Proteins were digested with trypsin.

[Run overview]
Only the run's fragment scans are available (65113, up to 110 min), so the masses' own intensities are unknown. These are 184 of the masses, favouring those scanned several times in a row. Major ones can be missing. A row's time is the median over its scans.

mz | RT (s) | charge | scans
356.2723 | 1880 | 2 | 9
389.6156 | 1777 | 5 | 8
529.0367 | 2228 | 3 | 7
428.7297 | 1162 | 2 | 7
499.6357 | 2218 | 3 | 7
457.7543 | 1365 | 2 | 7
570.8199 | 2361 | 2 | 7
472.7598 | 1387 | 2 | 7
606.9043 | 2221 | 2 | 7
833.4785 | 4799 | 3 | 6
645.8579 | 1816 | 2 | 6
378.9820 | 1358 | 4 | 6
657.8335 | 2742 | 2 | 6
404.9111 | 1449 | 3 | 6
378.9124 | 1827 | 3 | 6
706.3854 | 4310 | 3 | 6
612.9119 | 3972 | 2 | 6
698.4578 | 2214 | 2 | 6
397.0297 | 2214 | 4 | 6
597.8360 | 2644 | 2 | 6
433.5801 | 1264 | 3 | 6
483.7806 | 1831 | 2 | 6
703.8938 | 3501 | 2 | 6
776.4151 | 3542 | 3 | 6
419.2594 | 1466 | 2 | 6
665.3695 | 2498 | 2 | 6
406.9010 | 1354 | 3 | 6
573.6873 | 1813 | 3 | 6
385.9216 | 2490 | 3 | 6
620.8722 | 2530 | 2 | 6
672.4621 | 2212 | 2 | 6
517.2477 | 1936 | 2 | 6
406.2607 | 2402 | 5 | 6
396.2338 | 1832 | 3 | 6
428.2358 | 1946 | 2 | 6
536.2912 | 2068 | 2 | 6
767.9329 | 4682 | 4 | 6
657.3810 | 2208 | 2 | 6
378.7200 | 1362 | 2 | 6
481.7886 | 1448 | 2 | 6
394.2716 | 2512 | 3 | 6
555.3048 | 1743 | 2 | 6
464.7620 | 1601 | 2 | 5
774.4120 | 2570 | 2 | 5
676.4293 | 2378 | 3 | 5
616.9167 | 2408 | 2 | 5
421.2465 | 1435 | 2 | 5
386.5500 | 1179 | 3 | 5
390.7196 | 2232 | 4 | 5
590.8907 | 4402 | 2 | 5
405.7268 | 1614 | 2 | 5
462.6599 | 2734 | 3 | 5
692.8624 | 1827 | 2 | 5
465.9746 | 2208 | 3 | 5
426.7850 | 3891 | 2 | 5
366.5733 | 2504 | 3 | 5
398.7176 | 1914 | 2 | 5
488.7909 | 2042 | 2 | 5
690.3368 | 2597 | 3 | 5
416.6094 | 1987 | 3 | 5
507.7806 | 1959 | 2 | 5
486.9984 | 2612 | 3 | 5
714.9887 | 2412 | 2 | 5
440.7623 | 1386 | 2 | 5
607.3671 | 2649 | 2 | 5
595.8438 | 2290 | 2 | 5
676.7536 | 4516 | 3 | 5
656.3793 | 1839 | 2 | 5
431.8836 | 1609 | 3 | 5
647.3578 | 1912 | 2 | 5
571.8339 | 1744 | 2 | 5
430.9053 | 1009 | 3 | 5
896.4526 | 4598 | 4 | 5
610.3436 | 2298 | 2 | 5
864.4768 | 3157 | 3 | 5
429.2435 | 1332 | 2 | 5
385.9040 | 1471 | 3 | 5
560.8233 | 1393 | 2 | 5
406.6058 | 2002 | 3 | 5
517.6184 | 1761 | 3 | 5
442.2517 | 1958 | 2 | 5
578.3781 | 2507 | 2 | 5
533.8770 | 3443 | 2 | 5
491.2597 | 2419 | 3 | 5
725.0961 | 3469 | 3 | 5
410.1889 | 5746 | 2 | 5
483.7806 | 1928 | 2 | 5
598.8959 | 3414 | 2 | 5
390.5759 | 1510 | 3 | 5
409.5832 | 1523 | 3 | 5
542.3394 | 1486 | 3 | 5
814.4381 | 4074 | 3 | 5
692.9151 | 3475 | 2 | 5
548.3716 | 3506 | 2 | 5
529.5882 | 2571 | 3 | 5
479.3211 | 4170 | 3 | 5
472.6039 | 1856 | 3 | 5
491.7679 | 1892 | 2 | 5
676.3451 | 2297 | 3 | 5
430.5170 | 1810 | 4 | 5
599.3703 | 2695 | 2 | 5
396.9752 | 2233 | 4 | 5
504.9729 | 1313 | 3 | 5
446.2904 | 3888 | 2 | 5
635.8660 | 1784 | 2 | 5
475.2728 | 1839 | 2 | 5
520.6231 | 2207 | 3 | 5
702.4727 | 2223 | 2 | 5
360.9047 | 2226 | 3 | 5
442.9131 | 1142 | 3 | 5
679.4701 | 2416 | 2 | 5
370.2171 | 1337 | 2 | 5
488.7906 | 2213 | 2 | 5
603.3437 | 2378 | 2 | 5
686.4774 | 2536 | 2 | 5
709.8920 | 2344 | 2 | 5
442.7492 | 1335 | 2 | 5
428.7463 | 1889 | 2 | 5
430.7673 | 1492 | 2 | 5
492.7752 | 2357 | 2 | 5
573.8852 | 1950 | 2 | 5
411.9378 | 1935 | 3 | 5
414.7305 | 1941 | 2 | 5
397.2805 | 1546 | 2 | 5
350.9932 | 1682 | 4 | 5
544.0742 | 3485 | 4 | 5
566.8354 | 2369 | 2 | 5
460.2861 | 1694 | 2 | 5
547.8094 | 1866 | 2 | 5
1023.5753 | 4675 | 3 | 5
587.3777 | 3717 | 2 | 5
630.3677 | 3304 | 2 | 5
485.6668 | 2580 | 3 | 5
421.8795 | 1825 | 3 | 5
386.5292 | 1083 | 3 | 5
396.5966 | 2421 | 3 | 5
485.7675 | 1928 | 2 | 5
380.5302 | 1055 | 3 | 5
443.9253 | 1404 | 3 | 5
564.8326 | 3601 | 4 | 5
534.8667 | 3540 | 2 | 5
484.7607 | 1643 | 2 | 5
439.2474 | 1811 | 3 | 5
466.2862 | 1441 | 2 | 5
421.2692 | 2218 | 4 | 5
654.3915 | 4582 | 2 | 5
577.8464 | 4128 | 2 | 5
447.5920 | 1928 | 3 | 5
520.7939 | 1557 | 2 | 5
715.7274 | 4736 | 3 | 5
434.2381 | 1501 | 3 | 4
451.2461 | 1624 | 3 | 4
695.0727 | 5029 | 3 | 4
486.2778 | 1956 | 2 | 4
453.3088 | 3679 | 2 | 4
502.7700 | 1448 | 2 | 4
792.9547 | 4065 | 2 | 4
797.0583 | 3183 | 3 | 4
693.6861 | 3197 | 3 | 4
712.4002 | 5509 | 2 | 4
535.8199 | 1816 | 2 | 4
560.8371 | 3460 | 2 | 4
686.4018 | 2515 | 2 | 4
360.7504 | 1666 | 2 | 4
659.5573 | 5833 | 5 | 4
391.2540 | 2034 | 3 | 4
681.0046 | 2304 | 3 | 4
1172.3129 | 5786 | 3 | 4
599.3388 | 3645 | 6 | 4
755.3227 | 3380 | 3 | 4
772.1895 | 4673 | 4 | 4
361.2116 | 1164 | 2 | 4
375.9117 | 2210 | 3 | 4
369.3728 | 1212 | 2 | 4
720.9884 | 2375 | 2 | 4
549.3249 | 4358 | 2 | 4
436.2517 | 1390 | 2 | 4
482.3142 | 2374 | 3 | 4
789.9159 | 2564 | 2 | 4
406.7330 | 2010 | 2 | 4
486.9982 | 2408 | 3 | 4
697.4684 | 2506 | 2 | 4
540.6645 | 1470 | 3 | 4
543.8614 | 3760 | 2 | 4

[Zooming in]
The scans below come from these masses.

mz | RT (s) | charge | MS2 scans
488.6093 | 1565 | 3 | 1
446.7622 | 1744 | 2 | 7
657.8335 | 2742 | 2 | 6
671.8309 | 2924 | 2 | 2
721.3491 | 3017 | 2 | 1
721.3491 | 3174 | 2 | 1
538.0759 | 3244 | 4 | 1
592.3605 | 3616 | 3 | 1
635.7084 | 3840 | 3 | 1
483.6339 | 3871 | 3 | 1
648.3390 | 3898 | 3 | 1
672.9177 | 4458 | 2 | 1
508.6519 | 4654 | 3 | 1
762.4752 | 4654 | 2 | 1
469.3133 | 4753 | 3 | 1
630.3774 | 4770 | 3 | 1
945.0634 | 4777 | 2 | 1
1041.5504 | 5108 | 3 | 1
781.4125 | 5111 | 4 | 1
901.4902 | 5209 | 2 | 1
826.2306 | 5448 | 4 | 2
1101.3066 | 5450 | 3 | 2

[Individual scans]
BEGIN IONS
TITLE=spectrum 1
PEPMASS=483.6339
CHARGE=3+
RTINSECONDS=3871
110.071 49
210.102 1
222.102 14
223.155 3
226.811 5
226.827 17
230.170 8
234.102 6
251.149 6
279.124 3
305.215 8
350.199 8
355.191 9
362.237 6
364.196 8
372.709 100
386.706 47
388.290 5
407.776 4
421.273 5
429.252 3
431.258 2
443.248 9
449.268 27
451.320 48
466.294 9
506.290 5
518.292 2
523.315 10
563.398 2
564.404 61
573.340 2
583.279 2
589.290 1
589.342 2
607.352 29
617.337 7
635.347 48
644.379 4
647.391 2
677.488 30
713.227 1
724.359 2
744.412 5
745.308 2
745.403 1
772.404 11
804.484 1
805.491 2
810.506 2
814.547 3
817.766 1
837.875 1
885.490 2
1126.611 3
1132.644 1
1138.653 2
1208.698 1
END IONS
Rank 1: [TMTpro]-GSWHLLK[TMTpro] (confidence 0.99)
Annotation:
* 451.320 = y1
* 564.404 = y2
* 677.488 = y3
* 814.547 = y4
* 407.776 = y4²⁺
* 362.237 = b1
* 449.268 = b2
* 635.347 = b3
* 772.404 = b4
* 386.706 = b4²⁺
* 885.490 = b5
* 443.248 = b5²⁺
* 431.258 = b2-H2O
* 617.337 = b3-H2O
* 421.273 = a2
* 607.352 = a3
* 744.412 = a4
* 223.155 = internal-HL-CO
* 251.149 = internal-HL
* 110.071 = immonium H
* 305.215 = tag ion

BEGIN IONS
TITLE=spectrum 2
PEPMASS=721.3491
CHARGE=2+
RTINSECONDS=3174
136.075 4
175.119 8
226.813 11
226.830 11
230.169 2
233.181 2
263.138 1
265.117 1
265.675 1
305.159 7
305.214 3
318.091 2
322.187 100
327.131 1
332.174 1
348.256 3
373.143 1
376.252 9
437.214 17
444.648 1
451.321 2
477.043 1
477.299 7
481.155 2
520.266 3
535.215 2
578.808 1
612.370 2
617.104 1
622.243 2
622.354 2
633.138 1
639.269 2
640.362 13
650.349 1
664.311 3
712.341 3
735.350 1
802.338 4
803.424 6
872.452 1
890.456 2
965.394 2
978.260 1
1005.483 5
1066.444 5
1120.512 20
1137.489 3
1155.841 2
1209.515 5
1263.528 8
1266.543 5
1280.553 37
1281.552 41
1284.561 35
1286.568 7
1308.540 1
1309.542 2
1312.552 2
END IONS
Rank 1: [TMTpro]-ATYYSN[Deamidated]DFR (confidence 0.99)
Annotation:
* 175.119 = y1
* 322.187 = y2
* 437.214 = y3
* 639.269 = y5
* 802.338 = y6
* 965.394 = y7
* 1066.444 = y8
* 376.252 = b1
* 477.299 = b2
* 640.362 = b3
* 803.424 = b4
* 890.456 = b5
* 1005.483 = b6
* 1120.512 = b7
* 305.159 = y2-NH3
* 535.215 = y4-NH3
* 622.243 = y5-NH3
* 622.354 = b3-H2O
* 872.452 = b5-H2O
* 348.256 = a1
* 612.370 = a3
* 712.341 = prec-H2O²⁺
* 265.117 = internal-TY
* 318.091 = internal-SN[Deamidated]D
* 327.131 = internal-YY
* 481.155 = internal-YSN[Deamidated]D
* 136.075 = immonium Y
* 305.214 = tag ion

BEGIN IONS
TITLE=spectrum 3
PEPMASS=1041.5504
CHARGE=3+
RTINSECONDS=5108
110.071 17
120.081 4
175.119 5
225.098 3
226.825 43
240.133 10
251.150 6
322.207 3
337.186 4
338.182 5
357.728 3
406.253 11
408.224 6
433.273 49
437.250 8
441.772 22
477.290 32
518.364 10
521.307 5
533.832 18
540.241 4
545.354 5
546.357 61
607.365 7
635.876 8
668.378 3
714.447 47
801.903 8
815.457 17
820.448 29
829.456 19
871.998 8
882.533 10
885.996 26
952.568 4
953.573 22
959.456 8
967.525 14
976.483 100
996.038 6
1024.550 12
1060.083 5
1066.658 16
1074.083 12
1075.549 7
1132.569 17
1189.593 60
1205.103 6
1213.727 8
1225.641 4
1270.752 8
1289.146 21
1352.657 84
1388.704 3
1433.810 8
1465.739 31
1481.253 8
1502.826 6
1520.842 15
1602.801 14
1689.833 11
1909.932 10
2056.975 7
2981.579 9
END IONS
Rank 1: [TMTpro]-QIPAPAALFGYSHLYGGVPGGQAEYVR (confidence 0.99)
Annotation:
* 175.119 = y1
* 437.250 = y3
* 976.483 = y9
* 1075.549 = y10
* 1132.569 = y11
* 1189.593 = y12
* 1352.657 = y13
* 1465.739 = y14
* 1602.801 = y15
* 801.903 = y15²⁺
* 1689.833 = y16
* 1909.932 = y18
* 2056.975 = y19
* 1205.103 = y23²⁺
* 1289.146 = y25²⁺
* 433.273 = b1
* 546.357 = b2
* 714.447 = b4
* 882.533 = b6
* 953.573 = b7
* 1066.658 = b8
* 1213.727 = b9
* 1270.752 = b10
* 1433.810 = b11
* 1520.842 = b12
* 829.456 = b13²⁺
* 885.996 = b14²⁺
* 967.525 = b15²⁺
* 996.038 = b16²⁺
* 1024.550 = b17²⁺
* 1074.083 = b18²⁺
* 959.456 = y9-NH3
* 1502.826 = b12-H2O
* 820.448 = b13-H2O²⁺
* 518.364 = a2
* 225.098 = internal-SH
* 240.133 = internal-APA
* 251.150 = internal-HL
* 337.186 = internal-PAPA
* 338.182 = internal-SHL
* 408.224 = internal-PAPAA
* 521.307 = internal-PAPAAL
* 540.241 = internal-PGGQAE
* 110.071 = immonium H
* 120.081 = immonium F

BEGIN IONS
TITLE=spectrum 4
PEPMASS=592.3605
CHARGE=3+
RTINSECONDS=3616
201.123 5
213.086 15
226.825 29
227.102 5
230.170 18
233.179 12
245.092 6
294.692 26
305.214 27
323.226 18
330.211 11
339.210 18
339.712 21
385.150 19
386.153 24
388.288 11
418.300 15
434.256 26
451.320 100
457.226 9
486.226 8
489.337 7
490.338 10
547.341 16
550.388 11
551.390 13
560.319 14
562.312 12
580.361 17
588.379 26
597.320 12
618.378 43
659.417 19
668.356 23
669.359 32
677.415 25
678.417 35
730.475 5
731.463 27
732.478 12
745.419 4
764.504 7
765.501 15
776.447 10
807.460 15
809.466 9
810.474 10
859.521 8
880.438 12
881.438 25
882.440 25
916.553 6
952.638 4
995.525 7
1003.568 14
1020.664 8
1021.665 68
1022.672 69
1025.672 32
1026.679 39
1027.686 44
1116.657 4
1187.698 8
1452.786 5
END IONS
Rank 1: [TMTpro]-ELALQSGLAHK[TMTpro] (confidence 0.99)
Annotation:
* 451.320 = y1
* 588.379 = y2
* 294.692 = y2²⁺
* 659.417 = y3
* 330.211 = y3²⁺
* 916.553 = y6
* 434.256 = b1
* 547.341 = b2
* 618.378 = b3
* 731.463 = b4
* 859.521 = b5
* 1003.568 = b7
* 1116.657 = b8
* 1187.698 = b9
* 305.214 = tag ion

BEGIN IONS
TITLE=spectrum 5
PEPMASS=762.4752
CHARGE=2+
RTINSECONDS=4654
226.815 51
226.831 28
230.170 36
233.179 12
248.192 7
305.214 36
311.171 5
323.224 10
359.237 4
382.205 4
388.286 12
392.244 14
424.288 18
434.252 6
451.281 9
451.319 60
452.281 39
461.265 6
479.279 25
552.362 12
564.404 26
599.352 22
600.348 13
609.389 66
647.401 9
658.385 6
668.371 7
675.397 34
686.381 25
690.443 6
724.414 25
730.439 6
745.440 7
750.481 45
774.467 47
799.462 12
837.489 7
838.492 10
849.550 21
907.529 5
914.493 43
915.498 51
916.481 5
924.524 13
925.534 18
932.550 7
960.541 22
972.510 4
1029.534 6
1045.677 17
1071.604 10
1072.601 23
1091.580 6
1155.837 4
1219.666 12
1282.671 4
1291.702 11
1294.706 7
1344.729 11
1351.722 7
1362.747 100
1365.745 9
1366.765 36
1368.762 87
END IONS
Rank 1: [TMTpro]-SSPVVWLK[TMTpro] (confidence 0.99)
Annotation:
* 451.319 = y1
* 564.404 = y2
* 750.481 = y3
* 849.550 = y4
* 1045.677 = y6
* 392.244 = b1
* 479.279 = b2
* 675.397 = b4
* 774.467 = b5
* 960.541 = b6
* 461.265 = b2-H2O
* 451.281 = a2
* 647.401 = a4
* 932.550 = a6
* 305.214 = tag ion

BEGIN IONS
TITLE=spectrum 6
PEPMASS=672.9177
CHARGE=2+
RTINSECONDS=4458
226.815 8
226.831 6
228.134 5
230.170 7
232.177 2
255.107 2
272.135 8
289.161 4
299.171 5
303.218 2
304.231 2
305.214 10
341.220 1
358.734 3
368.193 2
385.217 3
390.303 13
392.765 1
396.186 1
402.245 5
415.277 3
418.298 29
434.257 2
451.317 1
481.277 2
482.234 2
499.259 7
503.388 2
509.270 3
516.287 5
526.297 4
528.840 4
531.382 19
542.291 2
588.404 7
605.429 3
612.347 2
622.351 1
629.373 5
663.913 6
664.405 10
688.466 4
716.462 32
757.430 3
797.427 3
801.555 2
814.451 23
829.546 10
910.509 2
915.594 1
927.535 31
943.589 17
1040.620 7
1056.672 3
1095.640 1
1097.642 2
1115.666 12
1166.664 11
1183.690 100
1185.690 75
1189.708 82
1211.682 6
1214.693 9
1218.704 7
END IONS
Rank 1: [TMTpro]-LLGQLNLNR (confidence 0.99)
Annotation:
* 289.161 = y2
* 402.245 = y3
* 516.287 = y4
* 629.373 = y5
* 757.430 = y6
* 814.451 = y7
* 927.535 = y8
* 418.298 = b1
* 531.382 = b2
* 588.404 = b3
* 716.462 = b4
* 829.546 = b5
* 943.589 = b6
* 1056.672 = b7
* 272.135 = y2-NH3
* 385.217 = y3-NH3
* 499.259 = y4-NH3
* 612.347 = y5-NH3
* 797.427 = y7-NH3
* 910.509 = y8-NH3
* 390.303 = a1
* 503.388 = a2
* 688.466 = a4
* 801.555 = a5
* 915.594 = a6
* 663.913 = prec-H2O²⁺
* 664.405 = prec-NH3²⁺
* 299.171 = internal-LGQ
* 341.220 = internal-LNL
* 305.214 = tag ion

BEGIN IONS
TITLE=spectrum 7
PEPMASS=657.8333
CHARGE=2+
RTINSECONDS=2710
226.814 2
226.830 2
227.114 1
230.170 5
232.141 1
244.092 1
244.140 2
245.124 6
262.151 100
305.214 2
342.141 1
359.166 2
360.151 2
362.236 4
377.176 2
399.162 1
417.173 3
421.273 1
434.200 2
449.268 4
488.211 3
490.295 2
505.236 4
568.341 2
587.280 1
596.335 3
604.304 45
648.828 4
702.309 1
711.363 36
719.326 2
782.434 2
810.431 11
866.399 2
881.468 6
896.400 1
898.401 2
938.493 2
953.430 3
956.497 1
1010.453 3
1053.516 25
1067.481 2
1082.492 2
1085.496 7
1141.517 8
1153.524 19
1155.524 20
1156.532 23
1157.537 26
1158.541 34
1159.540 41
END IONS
Rank 1: [TMTpro]-GSFDVAGDSR (confidence 0.99)
Annotation:
* 262.151 = y2
* 377.176 = y3
* 434.200 = y4
* 505.236 = y5
* 604.304 = y6
* 719.326 = y7
* 866.399 = y8
* 953.430 = y9
* 362.236 = b1
* 449.268 = b2
* 596.335 = b3
* 711.363 = b4
* 810.431 = b5
* 881.468 = b6
* 938.493 = b7
* 1053.516 = b8
* 244.140 = y2-H2O
* 245.124 = y2-NH3
* 359.166 = y3-H2O
* 360.151 = y3-NH3
* 417.173 = y4-NH3
* 488.211 = y5-NH3
* 587.280 = y6-NH3
* 702.309 = y7-NH3
* 421.273 = a2
* 568.341 = a3
* 782.434 = a5
* 648.828 = prec-H2O²⁺
* 244.092 = internal-AGD
* 305.214 = tag ion

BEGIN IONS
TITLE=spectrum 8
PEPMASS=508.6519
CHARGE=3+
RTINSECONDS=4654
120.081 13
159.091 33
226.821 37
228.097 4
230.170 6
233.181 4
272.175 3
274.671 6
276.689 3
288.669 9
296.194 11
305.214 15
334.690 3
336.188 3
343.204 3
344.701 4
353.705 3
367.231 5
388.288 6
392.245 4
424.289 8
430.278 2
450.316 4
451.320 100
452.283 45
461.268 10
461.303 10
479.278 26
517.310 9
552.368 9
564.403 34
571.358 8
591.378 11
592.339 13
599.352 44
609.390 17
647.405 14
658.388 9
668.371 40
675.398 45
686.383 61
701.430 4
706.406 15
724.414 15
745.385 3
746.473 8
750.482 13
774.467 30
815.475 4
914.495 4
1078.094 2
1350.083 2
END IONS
Same neutral mass as scan 5, at another charge and at about the same time. Recurring here: scan 5's b1, b2, b4, b5, y1, y2 and y3.
Rank 1: [TMTpro]-SSPVVWLK[TMTpro] (confidence 0.99)
Annotation:
* 451.320 = y1
* 564.403 = y2
* 750.482 = y3
* 392.245 = b1
* 479.278 = b2
* 675.398 = b4
* 774.467 = b5
* 367.231 = y3-NH3²⁺
* 461.268 = b2-H2O
* 647.405 = a4
* 746.473 = a5
* 296.194 = internal-PVV
* 159.091 = immonium W
* 305.214 = tag ion
Probable co-eluting peptide: [TMTpro]-FFSIDGTK[TMTpro] (3+, m/z 508.30): y2 552.368, b2 599.352, y3 609.390, b3 686.383, y4 724.414, b5 914.495

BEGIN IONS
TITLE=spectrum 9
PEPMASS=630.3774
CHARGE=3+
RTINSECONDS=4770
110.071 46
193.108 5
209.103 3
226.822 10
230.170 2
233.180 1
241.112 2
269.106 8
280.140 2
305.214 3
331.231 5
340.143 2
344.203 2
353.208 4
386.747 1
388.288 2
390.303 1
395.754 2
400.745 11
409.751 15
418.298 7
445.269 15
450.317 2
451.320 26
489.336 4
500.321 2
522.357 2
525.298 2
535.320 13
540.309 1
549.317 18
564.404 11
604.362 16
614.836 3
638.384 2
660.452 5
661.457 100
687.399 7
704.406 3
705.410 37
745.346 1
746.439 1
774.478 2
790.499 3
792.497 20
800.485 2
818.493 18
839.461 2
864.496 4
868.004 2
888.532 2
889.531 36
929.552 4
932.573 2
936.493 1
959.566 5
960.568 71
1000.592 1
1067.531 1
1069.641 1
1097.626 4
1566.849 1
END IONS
Rank 1: [TMTpro]-LADTIAAHMPLK[TMTpro] (confidence 0.99)
Annotation:
* 451.320 = y1
* 564.404 = y2
* 661.457 = y3
* 331.231 = y3²⁺
* 792.497 = y4
* 929.552 = y5
* 1000.592 = y6
* 418.298 = b1
* 489.336 = b2
* 604.362 = b3
* 705.410 = b4
* 818.493 = b5
* 889.531 = b6
* 960.568 = b7
* 1097.626 = b8
* 549.317 = b8²⁺
* 614.836 = b9²⁺
* 687.399 = b4-H2O
* 800.485 = b5-H2O
* 540.309 = b8-H2O²⁺
* 390.303 = a1
* 790.499 = a5
* 932.573 = a7
* 209.103 = internal-AH
* 241.112 = internal-HM-CO
* 269.106 = internal-HM
* 280.140 = internal-AAH
* 340.143 = internal-AHM
* 110.071 = immonium H
* 305.214 = tag ion

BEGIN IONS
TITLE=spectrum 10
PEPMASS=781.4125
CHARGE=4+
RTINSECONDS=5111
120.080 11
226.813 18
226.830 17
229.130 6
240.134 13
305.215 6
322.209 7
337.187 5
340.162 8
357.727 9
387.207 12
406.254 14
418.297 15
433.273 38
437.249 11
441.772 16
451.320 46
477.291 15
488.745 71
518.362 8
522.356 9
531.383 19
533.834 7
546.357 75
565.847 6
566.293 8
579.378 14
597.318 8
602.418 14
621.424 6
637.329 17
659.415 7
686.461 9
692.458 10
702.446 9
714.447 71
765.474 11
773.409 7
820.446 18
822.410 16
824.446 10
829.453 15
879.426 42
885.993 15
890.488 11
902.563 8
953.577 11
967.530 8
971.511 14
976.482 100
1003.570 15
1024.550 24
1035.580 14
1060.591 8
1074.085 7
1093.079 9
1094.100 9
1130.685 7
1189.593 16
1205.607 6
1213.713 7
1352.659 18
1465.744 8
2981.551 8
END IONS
The same neutral mass as scan 3, in a different charge state and at about the same time. Shared peaks include that scan's b15²⁺, b17²⁺, b18²⁺, y3, y9, y12, y13 and y14.
Rank 1: [TMTpro]-QIPAPAALFGYSHLYGGVPGGQAEYVR (confidence 0.99)
Annotation:
* 437.249 = y3
* 566.293 = y4
* 637.329 = y5
* 822.410 = y7
* 879.426 = y8
* 976.482 = y9
* 488.745 = y9²⁺
* 1189.593 = y12
* 1352.659 = y13
* 1465.744 = y14
* 433.273 = b1
* 546.357 = b2
* 714.447 = b4
* 953.577 = b7
* 829.453 = b13²⁺
* 885.993 = b14²⁺
* 967.530 = b15²⁺
* 1024.550 = b17²⁺
* 1074.085 = b18²⁺
* 820.446 = b13-H2O²⁺
* 518.362 = a2
* 240.134 = internal-APA
* 337.187 = internal-PAPA
* 340.162 = internal-PGGQ
* 120.080 = immonium F
* 305.215 = tag ion

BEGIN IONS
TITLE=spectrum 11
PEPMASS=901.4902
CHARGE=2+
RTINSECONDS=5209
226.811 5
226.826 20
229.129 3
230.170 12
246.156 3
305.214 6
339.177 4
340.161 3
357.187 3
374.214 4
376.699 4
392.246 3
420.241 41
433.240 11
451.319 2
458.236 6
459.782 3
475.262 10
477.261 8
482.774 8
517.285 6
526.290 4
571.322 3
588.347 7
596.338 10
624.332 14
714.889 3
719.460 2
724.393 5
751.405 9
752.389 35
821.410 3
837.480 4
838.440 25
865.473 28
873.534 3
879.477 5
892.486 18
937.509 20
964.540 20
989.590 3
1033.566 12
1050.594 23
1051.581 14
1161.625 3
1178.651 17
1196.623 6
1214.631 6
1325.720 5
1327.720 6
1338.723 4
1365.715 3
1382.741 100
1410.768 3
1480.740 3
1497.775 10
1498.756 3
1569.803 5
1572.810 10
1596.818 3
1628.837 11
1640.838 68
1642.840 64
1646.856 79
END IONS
Rank 1: [TMTpro]-DGFQLVSYLTQAR (confidence 0.99)
Annotation:
* 246.156 = y2
* 374.214 = y3
* 475.262 = y4
* 588.347 = y5
* 751.405 = y6
* 838.440 = y7
* 937.509 = y8
* 1050.594 = y9
* 1178.651 = y10
* 1325.720 = y11
* 1382.741 = y12
* 420.241 = b1
* 477.261 = b2
* 624.332 = b3
* 752.389 = b4
* 865.473 = b5
* 964.540 = b6
* 1051.581 = b7
* 1214.631 = b8
* 1327.720 = b9
* 229.129 = y2-NH3
* 357.187 = y3-NH3
* 458.236 = y4-NH3
* 571.322 = y5-NH3
* 821.410 = y7-NH3
* 517.285 = y9-NH3²⁺
* 1161.625 = y10-NH3
* 1365.715 = y12-NH3
* 1033.566 = b7-H2O
* 1196.623 = b8-H2O
* 1410.768 = b10-H2O
* 392.246 = a1
* 596.338 = a3
* 724.393 = a4
* 837.480 = a5
* 892.486 = prec-H2O²⁺
* 305.214 = tag ion

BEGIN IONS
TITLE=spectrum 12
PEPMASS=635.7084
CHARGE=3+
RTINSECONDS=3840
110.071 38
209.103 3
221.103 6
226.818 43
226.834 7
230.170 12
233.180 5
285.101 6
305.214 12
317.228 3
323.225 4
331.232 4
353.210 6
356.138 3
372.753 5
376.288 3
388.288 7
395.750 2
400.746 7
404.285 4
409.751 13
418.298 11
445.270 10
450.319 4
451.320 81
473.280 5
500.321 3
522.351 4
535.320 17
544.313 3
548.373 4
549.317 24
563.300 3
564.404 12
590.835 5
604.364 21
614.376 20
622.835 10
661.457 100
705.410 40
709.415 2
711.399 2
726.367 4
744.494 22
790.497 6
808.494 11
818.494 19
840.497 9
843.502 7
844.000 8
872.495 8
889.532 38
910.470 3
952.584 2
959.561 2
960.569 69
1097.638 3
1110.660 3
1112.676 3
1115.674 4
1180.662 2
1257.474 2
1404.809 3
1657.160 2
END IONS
Against scan 9, the neutral mass is about 15.99 Da heavier. Recurring here: that scan's b6, b7, b8, b8²⁺, y1, y2, y3 and y3²⁺. Moved by the same mass, divided by the ion's charge: scan 9's b9²⁺ to 622.835, y4 to 808.494.
Rank 1: [TMTpro]-LADTIAAHM[Oxidation]PLK[TMTpro] (confidence 0.99)
Annotation:
* 451.320 = y1
* 564.404 = y2
* 661.457 = y3
* 331.232 = y3²⁺
* 808.494 = y4
* 473.280 = y5²⁺
* 544.313 = y7²⁺
* 418.298 = b1
* 604.364 = b3
* 705.410 = b4
* 818.494 = b5
* 889.532 = b6
* 960.569 = b7
* 1097.638 = b8
* 549.317 = b8²⁺
* 622.835 = b9²⁺
* 744.494 = y4-CH4SO
* 952.584 = y6-CH4SO
* 1180.662 = b9-CH4SO
* 790.497 = a5
* 614.376 = prec-CH4SO³⁺
* 209.103 = internal-AH
* 285.101 = internal-HM[Oxidation]
* 356.138 = internal-AHM[Oxidation]
* 110.071 = immonium H
* 305.214 = tag ion

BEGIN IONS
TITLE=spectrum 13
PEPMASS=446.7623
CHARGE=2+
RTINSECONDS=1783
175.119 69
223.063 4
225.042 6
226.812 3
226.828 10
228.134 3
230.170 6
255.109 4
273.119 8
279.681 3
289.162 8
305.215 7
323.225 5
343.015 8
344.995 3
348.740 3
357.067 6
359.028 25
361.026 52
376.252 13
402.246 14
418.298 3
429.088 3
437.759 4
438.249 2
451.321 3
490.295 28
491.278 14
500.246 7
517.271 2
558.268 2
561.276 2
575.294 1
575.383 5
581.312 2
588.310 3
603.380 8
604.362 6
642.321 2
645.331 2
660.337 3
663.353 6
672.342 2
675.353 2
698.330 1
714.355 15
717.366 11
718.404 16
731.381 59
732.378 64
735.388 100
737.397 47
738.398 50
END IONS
Rank 1: no confident match

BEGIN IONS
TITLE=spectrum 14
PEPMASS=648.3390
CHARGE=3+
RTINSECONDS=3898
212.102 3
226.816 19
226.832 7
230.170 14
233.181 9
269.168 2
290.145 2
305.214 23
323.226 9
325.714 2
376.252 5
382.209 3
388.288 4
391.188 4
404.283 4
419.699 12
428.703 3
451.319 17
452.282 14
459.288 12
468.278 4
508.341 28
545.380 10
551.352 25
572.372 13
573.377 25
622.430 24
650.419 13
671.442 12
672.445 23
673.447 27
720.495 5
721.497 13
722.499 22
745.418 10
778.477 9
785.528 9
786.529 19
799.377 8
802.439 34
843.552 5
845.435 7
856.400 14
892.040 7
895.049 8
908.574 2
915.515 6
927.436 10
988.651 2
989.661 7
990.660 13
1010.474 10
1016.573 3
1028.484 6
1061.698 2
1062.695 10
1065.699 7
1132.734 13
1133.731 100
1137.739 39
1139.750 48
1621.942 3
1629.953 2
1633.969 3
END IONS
Rank 1: [TMTpro]-YDDTGATLGAAVTIDR (confidence 0.90)
Annotation:
* 290.145 = y2
* 745.418 = y7
* 802.439 = y8
* 915.515 = y9
* 1016.573 = y10
* 468.278 = b1
* 799.377 = b4
* 856.400 = b5
* 927.436 = b6
* 1028.484 = b7
* 1010.474 = b7-H2O
* 305.214 = tag ion

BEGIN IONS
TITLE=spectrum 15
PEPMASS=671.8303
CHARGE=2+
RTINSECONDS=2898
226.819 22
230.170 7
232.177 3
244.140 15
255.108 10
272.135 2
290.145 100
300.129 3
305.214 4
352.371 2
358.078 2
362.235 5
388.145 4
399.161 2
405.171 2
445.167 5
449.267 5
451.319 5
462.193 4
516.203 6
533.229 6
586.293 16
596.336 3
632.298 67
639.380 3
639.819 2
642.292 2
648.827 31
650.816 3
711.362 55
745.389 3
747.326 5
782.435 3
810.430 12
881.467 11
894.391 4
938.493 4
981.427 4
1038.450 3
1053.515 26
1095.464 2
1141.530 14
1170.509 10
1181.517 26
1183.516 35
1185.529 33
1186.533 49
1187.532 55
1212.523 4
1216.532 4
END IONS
Against scan 7, the neutral mass is about 27.99 Da heavier. The peaks in common include that scan's b1, b2, b3, b4, b5, b6, b7 and b8. Moved by the same mass: scan 7's y2 to 290.145, y3 to 405.171, y4 to 462.193, y5 to 533.229, y6 to 632.298.
Rank 1: [TMTpro]-GSFDVAGDS[Formyl]R (confidence 0.90)
Annotation:
* 290.145 = y2
* 405.171 = y3
* 462.193 = y4
* 533.229 = y5
* 632.298 = y6
* 747.326 = y7
* 894.391 = y8
* 981.427 = y9
* 362.235 = b1
* 449.267 = b2
* 596.336 = b3
* 711.362 = b4
* 810.430 = b5
* 881.467 = b6
* 938.493 = b7
* 1053.515 = b8
* 272.135 = y2-H2O
* 388.145 = y3-NH3
* 445.167 = y4-NH3
* 516.203 = y5-NH3
* 782.435 = a5
* 305.214 = tag ion

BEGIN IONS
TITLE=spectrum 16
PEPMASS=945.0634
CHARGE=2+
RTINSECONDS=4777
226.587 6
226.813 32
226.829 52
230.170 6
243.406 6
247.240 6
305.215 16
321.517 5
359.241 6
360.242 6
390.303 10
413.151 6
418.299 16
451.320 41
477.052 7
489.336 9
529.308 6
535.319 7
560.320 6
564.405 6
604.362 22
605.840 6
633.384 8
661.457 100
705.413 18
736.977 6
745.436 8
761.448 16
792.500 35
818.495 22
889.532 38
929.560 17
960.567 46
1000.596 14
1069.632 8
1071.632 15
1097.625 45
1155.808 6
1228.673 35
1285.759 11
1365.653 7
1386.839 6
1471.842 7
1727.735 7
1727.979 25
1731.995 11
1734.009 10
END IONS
The same neutral mass as scan 9, at another charge and at about the same time. Shared peaks include that scan's b7, b8, y1, y2, y3, y4, y5 and y6.
Rank 1: [TMTpro]-LADTIAAHMPLK[TMTpro] (confidence 0.99)
Annotation:
* 451.320 = y1
* 564.405 = y2
* 661.457 = y3
* 792.500 = y4
* 929.560 = y5
* 1000.596 = y6
* 1071.632 = y7
* 1285.759 = y9
* 1471.842 = y11
* 418.299 = b1
* 489.336 = b2
* 604.362 = b3
* 705.413 = b4
* 818.495 = b5
* 889.532 = b6
* 960.567 = b7
* 1097.625 = b8
* 1228.673 = b9
* 390.303 = a1
* 1069.632 = a8
* 305.215 = tag ion

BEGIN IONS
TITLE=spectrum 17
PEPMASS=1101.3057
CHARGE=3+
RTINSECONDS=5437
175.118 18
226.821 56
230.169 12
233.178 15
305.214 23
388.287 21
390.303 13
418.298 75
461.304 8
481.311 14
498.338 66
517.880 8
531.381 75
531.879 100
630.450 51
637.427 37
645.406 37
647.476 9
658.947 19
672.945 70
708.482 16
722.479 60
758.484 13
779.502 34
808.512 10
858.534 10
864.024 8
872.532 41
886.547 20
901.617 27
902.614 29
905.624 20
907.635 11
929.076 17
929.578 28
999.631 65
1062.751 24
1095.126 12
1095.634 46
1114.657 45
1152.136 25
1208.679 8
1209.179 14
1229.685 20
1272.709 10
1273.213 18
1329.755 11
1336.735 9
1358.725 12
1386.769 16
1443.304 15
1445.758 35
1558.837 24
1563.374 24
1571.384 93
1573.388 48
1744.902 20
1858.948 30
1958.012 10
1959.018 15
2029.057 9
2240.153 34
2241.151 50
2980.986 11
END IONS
Rank 1: [TMTpro]-LIVK[TMTpro]PNAVNGELSEDDIQLFPLLR (confidence 0.99)
Annotation:
* 175.118 = y1
* 498.338 = y4
* 645.406 = y5
* 758.484 = y6
* 886.547 = y7
* 999.631 = y8
* 1114.657 = y9
* 1229.685 = y10
* 1358.725 = y11
* 1445.758 = y12
* 1558.837 = y13
* 1744.902 = y15
* 1858.948 = y16
* 1958.012 = y17
* 2029.057 = y18
* 2240.153 = y20
* 1336.735 = y21²⁺
* 418.298 = b1
* 531.381 = b2
* 630.450 = b3
* 1062.751 = b4
* 531.879 = b4²⁺
* 637.427 = b6²⁺
* 672.945 = b7²⁺
* 722.479 = b8²⁺
* 779.502 = b9²⁺
* 872.532 = b11²⁺
* 929.076 = b12²⁺
* 1152.136 = b16²⁺
* 1208.679 = b17²⁺
* 1272.709 = b18²⁺
* 481.311 = y4-NH3
* 864.024 = b11-NH3²⁺
* 390.303 = a1
* 1095.634 = prec-NH3³⁺
* 305.214 = tag ion
* 929.578 = b12²⁺ isotope
* 1209.179 = b17²⁺ isotope
* 1273.213 = b18²⁺ isotope
* 1959.018 = y17 isotope
* 2241.151 = y20 isotope

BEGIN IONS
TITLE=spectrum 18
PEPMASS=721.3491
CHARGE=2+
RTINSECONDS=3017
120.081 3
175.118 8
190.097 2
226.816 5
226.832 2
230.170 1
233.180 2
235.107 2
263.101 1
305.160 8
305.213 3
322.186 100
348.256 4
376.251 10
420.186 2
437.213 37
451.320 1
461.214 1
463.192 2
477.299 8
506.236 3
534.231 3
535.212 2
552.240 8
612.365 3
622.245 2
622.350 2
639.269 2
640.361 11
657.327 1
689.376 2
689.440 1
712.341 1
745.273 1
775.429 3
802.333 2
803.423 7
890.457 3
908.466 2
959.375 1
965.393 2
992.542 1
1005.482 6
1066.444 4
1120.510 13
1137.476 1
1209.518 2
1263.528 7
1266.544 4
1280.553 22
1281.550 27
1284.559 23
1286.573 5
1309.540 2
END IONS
Same precursor as scan 2, but 3 min earlier. The peaks in common include scan 2's b7, y1, y2, y3, y5, y6, y7 and y8.
Rank 1: [TMTpro]-ATYYSN[Deamidated]DFR (confidence 0.99)
Annotation:
* 175.118 = y1
* 322.186 = y2
* 437.213 = y3
* 552.240 = y4
* 639.269 = y5
* 802.333 = y6
* 965.393 = y7
* 1066.444 = y8
* 376.251 = b1
* 477.299 = b2
* 640.361 = b3
* 803.423 = b4
* 890.457 = b5
* 1005.482 = b6
* 1120.510 = b7
* 305.160 = y2-NH3
* 420.186 = y3-NH3
* 534.231 = y4-H2O
* 535.212 = y4-NH3
* 622.245 = y5-NH3
* 622.350 = b3-H2O
* 348.256 = a1
* 612.365 = a3
* 775.429 = a4
* 712.341 = prec-H2O²⁺
* 235.107 = internal-DF-CO
* 263.101 = internal-DF
* 120.081 = immonium F
* 305.213 = tag ion

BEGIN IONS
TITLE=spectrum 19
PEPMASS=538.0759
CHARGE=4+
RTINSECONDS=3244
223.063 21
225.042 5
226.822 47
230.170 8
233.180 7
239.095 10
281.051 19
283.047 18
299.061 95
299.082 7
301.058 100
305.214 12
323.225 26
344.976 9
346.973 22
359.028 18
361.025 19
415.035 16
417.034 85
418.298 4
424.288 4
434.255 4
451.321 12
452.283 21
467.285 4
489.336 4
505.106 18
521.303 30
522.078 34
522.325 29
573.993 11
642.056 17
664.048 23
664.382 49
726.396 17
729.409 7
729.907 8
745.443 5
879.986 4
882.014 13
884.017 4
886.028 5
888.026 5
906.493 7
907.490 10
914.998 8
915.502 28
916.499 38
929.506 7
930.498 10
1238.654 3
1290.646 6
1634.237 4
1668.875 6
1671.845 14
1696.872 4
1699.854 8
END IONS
Rank 1: none found

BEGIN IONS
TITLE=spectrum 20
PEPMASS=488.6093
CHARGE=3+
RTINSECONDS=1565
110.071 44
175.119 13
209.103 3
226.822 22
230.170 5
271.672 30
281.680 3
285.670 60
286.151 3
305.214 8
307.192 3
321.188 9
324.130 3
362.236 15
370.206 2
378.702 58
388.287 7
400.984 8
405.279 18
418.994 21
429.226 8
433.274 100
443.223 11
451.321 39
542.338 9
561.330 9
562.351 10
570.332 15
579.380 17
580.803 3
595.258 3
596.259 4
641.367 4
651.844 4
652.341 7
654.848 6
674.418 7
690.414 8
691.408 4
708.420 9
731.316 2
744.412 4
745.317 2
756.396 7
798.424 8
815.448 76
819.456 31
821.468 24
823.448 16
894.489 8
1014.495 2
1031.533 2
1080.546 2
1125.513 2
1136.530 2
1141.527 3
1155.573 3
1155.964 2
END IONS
Rank 1: [TMTpro]-GAHADEQK[TMTpro] (confidence 0.99)
Annotation:
* 451.321 = y1
* 579.380 = y2
* 708.420 = y3
* 823.448 = y4
* 894.489 = y5
* 362.236 = b1
* 433.274 = b2
* 570.332 = b3
* 285.670 = b3²⁺
* 641.367 = b4
* 321.188 = b4²⁺
* 756.396 = b5
* 378.702 = b5²⁺
* 443.223 = b6²⁺
* 562.351 = y2-NH3
* 281.680 = y2-NH3²⁺
* 690.414 = y3-H2O
* 405.279 = a2
* 542.338 = a3
* 209.103 = internal-AH
* 324.130 = internal-HAD
* 110.071 = immonium H
* 305.214 = tag ion

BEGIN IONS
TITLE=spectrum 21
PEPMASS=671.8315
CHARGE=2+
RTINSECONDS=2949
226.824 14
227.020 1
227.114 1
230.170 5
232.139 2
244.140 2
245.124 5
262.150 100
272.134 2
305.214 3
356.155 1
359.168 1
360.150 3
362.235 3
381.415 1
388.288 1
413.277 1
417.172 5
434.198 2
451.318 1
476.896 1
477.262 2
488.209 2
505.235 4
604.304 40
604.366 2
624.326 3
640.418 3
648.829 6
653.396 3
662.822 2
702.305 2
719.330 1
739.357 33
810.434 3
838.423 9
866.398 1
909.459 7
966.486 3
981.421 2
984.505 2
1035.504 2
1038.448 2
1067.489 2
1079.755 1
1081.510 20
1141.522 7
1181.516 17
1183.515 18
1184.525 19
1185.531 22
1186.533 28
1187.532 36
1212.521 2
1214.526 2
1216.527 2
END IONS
Against scan 7, the neutral mass is about 28.00 Da heavier. Shared peaks include that scan's b1, y2, y4, y5, y6, y7 and y8. Shifted by that mass: scan 7's b2 to 477.262, b3 to 624.326, b4 to 739.357, b5 to 838.423, b6 to 909.459.
Rank 1: [TMTpro]-GS[Formyl]FDVAGDSR (confidence 0.90)
Annotation:
* 262.150 = y2
* 434.198 = y4
* 505.235 = y5
* 604.304 = y6
* 719.330 = y7
* 866.398 = y8
* 981.421 = y9
* 362.235 = b1
* 477.262 = b2
* 624.326 = b3
* 739.357 = b4
* 838.423 = b5
* 909.459 = b6
* 966.486 = b7
* 1081.510 = b8
* 244.140 = y2-H2O
* 245.124 = y2-NH3
* 359.168 = y3-H2O
* 360.150 = y3-NH3
* 417.172 = y4-NH3
* 488.209 = y5-NH3
* 702.305 = y7-NH3
* 810.434 = a5
* 662.822 = prec-H2O²⁺
* 305.214 = tag ion

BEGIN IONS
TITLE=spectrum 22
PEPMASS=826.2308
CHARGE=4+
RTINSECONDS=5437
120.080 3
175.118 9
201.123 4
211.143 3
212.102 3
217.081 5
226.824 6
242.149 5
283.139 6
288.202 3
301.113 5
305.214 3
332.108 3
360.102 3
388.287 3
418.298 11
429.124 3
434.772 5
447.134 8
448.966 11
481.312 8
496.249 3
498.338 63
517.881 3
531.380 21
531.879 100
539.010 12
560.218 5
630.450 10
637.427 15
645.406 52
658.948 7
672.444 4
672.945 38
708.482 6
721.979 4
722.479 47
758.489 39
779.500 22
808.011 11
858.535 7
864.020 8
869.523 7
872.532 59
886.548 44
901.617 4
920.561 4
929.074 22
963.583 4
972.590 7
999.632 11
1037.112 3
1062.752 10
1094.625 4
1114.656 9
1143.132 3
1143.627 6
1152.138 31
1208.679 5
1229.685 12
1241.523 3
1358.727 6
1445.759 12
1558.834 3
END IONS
The same neutral mass as scan 17, in a different charge state and at about the same time. Recurring here: scan 17's y6, y7, y8, y9, y10, y11, y12 and y13.
Rank 1: [TMTpro]-LIVK[TMTpro]PNAVNGELSEDDIQLFPLLR (confidence 0.99)
Annotation:
* 175.118 = y1
* 288.202 = y2
* 498.338 = y4
* 645.406 = y5
* 758.489 = y6
* 886.548 = y7
* 999.632 = y8
* 1114.656 = y9
* 1229.685 = y10
* 1358.727 = y11
* 1445.759 = y12
* 1558.834 = y13
* 418.298 = b1
* 531.380 = b2
* 630.450 = b3
* 1062.752 = b4
* 531.879 = b4²⁺
* 637.427 = b6²⁺
* 672.945 = b7²⁺
* 722.479 = b8²⁺
* 779.500 = b9²⁺
* 808.011 = b10²⁺
* 872.532 = b11²⁺
* 929.074 = b12²⁺
* 972.590 = b13²⁺
* 1037.112 = b14²⁺
* 1094.625 = b15²⁺
* 1152.138 = b16²⁺
* 1208.679 = b17²⁺
* 481.312 = y4-NH3
* 869.523 = y7-NH3
* 864.020 = b11-NH3²⁺
* 920.561 = b12-NH3²⁺
* 963.583 = b13-H2O²⁺
* 1143.132 = b16-H2O²⁺
* 1143.627 = b16-NH3²⁺
* 201.123 = internal-LS
* 211.143 = internal-PL
* 212.102 = internal-PN
* 217.081 = internal-SE
* 242.149 = internal-IQ
* 283.139 = internal-PNA
* 301.113 = internal-NGE
* 332.108 = internal-SED
* 360.102 = internal-EDD
* 447.134 = internal-SEDD
* 496.249 = internal-PNAVN
* 120.080 = immonium F
* 305.214 = tag ion

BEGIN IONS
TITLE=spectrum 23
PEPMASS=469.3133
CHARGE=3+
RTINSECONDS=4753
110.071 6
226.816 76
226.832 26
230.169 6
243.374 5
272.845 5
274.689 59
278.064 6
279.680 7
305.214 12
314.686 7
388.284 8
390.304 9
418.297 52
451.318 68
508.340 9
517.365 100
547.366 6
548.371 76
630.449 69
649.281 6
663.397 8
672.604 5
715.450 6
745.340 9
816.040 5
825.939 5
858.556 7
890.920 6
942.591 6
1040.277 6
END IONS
Rank 1: [TMTpro]-LVLIDPK[TMTpro] (confidence 0.99)
Annotation:
* 451.318 = y1
* 548.371 = y2
* 274.689 = y2²⁺
* 663.397 = y3
* 418.297 = b1
* 517.365 = b2
* 630.449 = b3
* 858.556 = b5
* 390.304 = a1
* 305.214 = tag ion

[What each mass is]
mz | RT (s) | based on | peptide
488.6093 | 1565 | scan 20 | [TMTpro]-GAHADEQK[TMTpro]
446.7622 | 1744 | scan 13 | unlabelled
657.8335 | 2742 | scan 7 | [TMTpro]-GSFDVAGDSR
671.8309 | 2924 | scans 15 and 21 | [TMTpro]-GS[Formyl]FDVAGDSR
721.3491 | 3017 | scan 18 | [TMTpro]-ATYYSN[Deamidated]DFR
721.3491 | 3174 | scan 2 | [TMTpro]-ATYYSN[Deamidated]DFR
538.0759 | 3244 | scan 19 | unlabelled
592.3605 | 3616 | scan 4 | [TMTpro]-ELALQSGLAHK[TMTpro]
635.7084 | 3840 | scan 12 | [TMTpro]-LADTIAAHM[Oxidation]PLK[TMTpro]
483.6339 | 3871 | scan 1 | [TMTpro]-GSWHLLK[TMTpro]
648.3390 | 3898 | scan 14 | [TMTpro]-YDDTGATLGAAVTIDR
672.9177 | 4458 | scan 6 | [TMTpro]-LLGQLNLNR
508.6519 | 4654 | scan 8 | [TMTpro]-SSPVVWLK[TMTpro]
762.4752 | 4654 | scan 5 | [TMTpro]-SSPVVWLK[TMTpro]
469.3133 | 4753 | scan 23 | [TMTpro]-LVLIDPK[TMTpro]
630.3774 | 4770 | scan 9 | [TMTpro]-LADTIAAHMPLK[TMTpro]
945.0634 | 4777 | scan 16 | [TMTpro]-LADTIAAHMPLK[TMTpro]
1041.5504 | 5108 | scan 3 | [TMTpro]-QIPAPAALFGYSHLYGGVPGGQAEYVR
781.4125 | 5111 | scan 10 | [TMTpro]-QIPAPAALFGYSHLYGGVPGGQAEYVR
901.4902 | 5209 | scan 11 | [TMTpro]-DGFQLVSYLTQAR
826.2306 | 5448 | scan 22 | [TMTpro]-LIVK[TMTpro]PNAVNGELSEDDIQLFPLLR
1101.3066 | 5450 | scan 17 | [TMTpro]-LIVK[TMTpro]PNAVNGELSEDDIQLFPLLR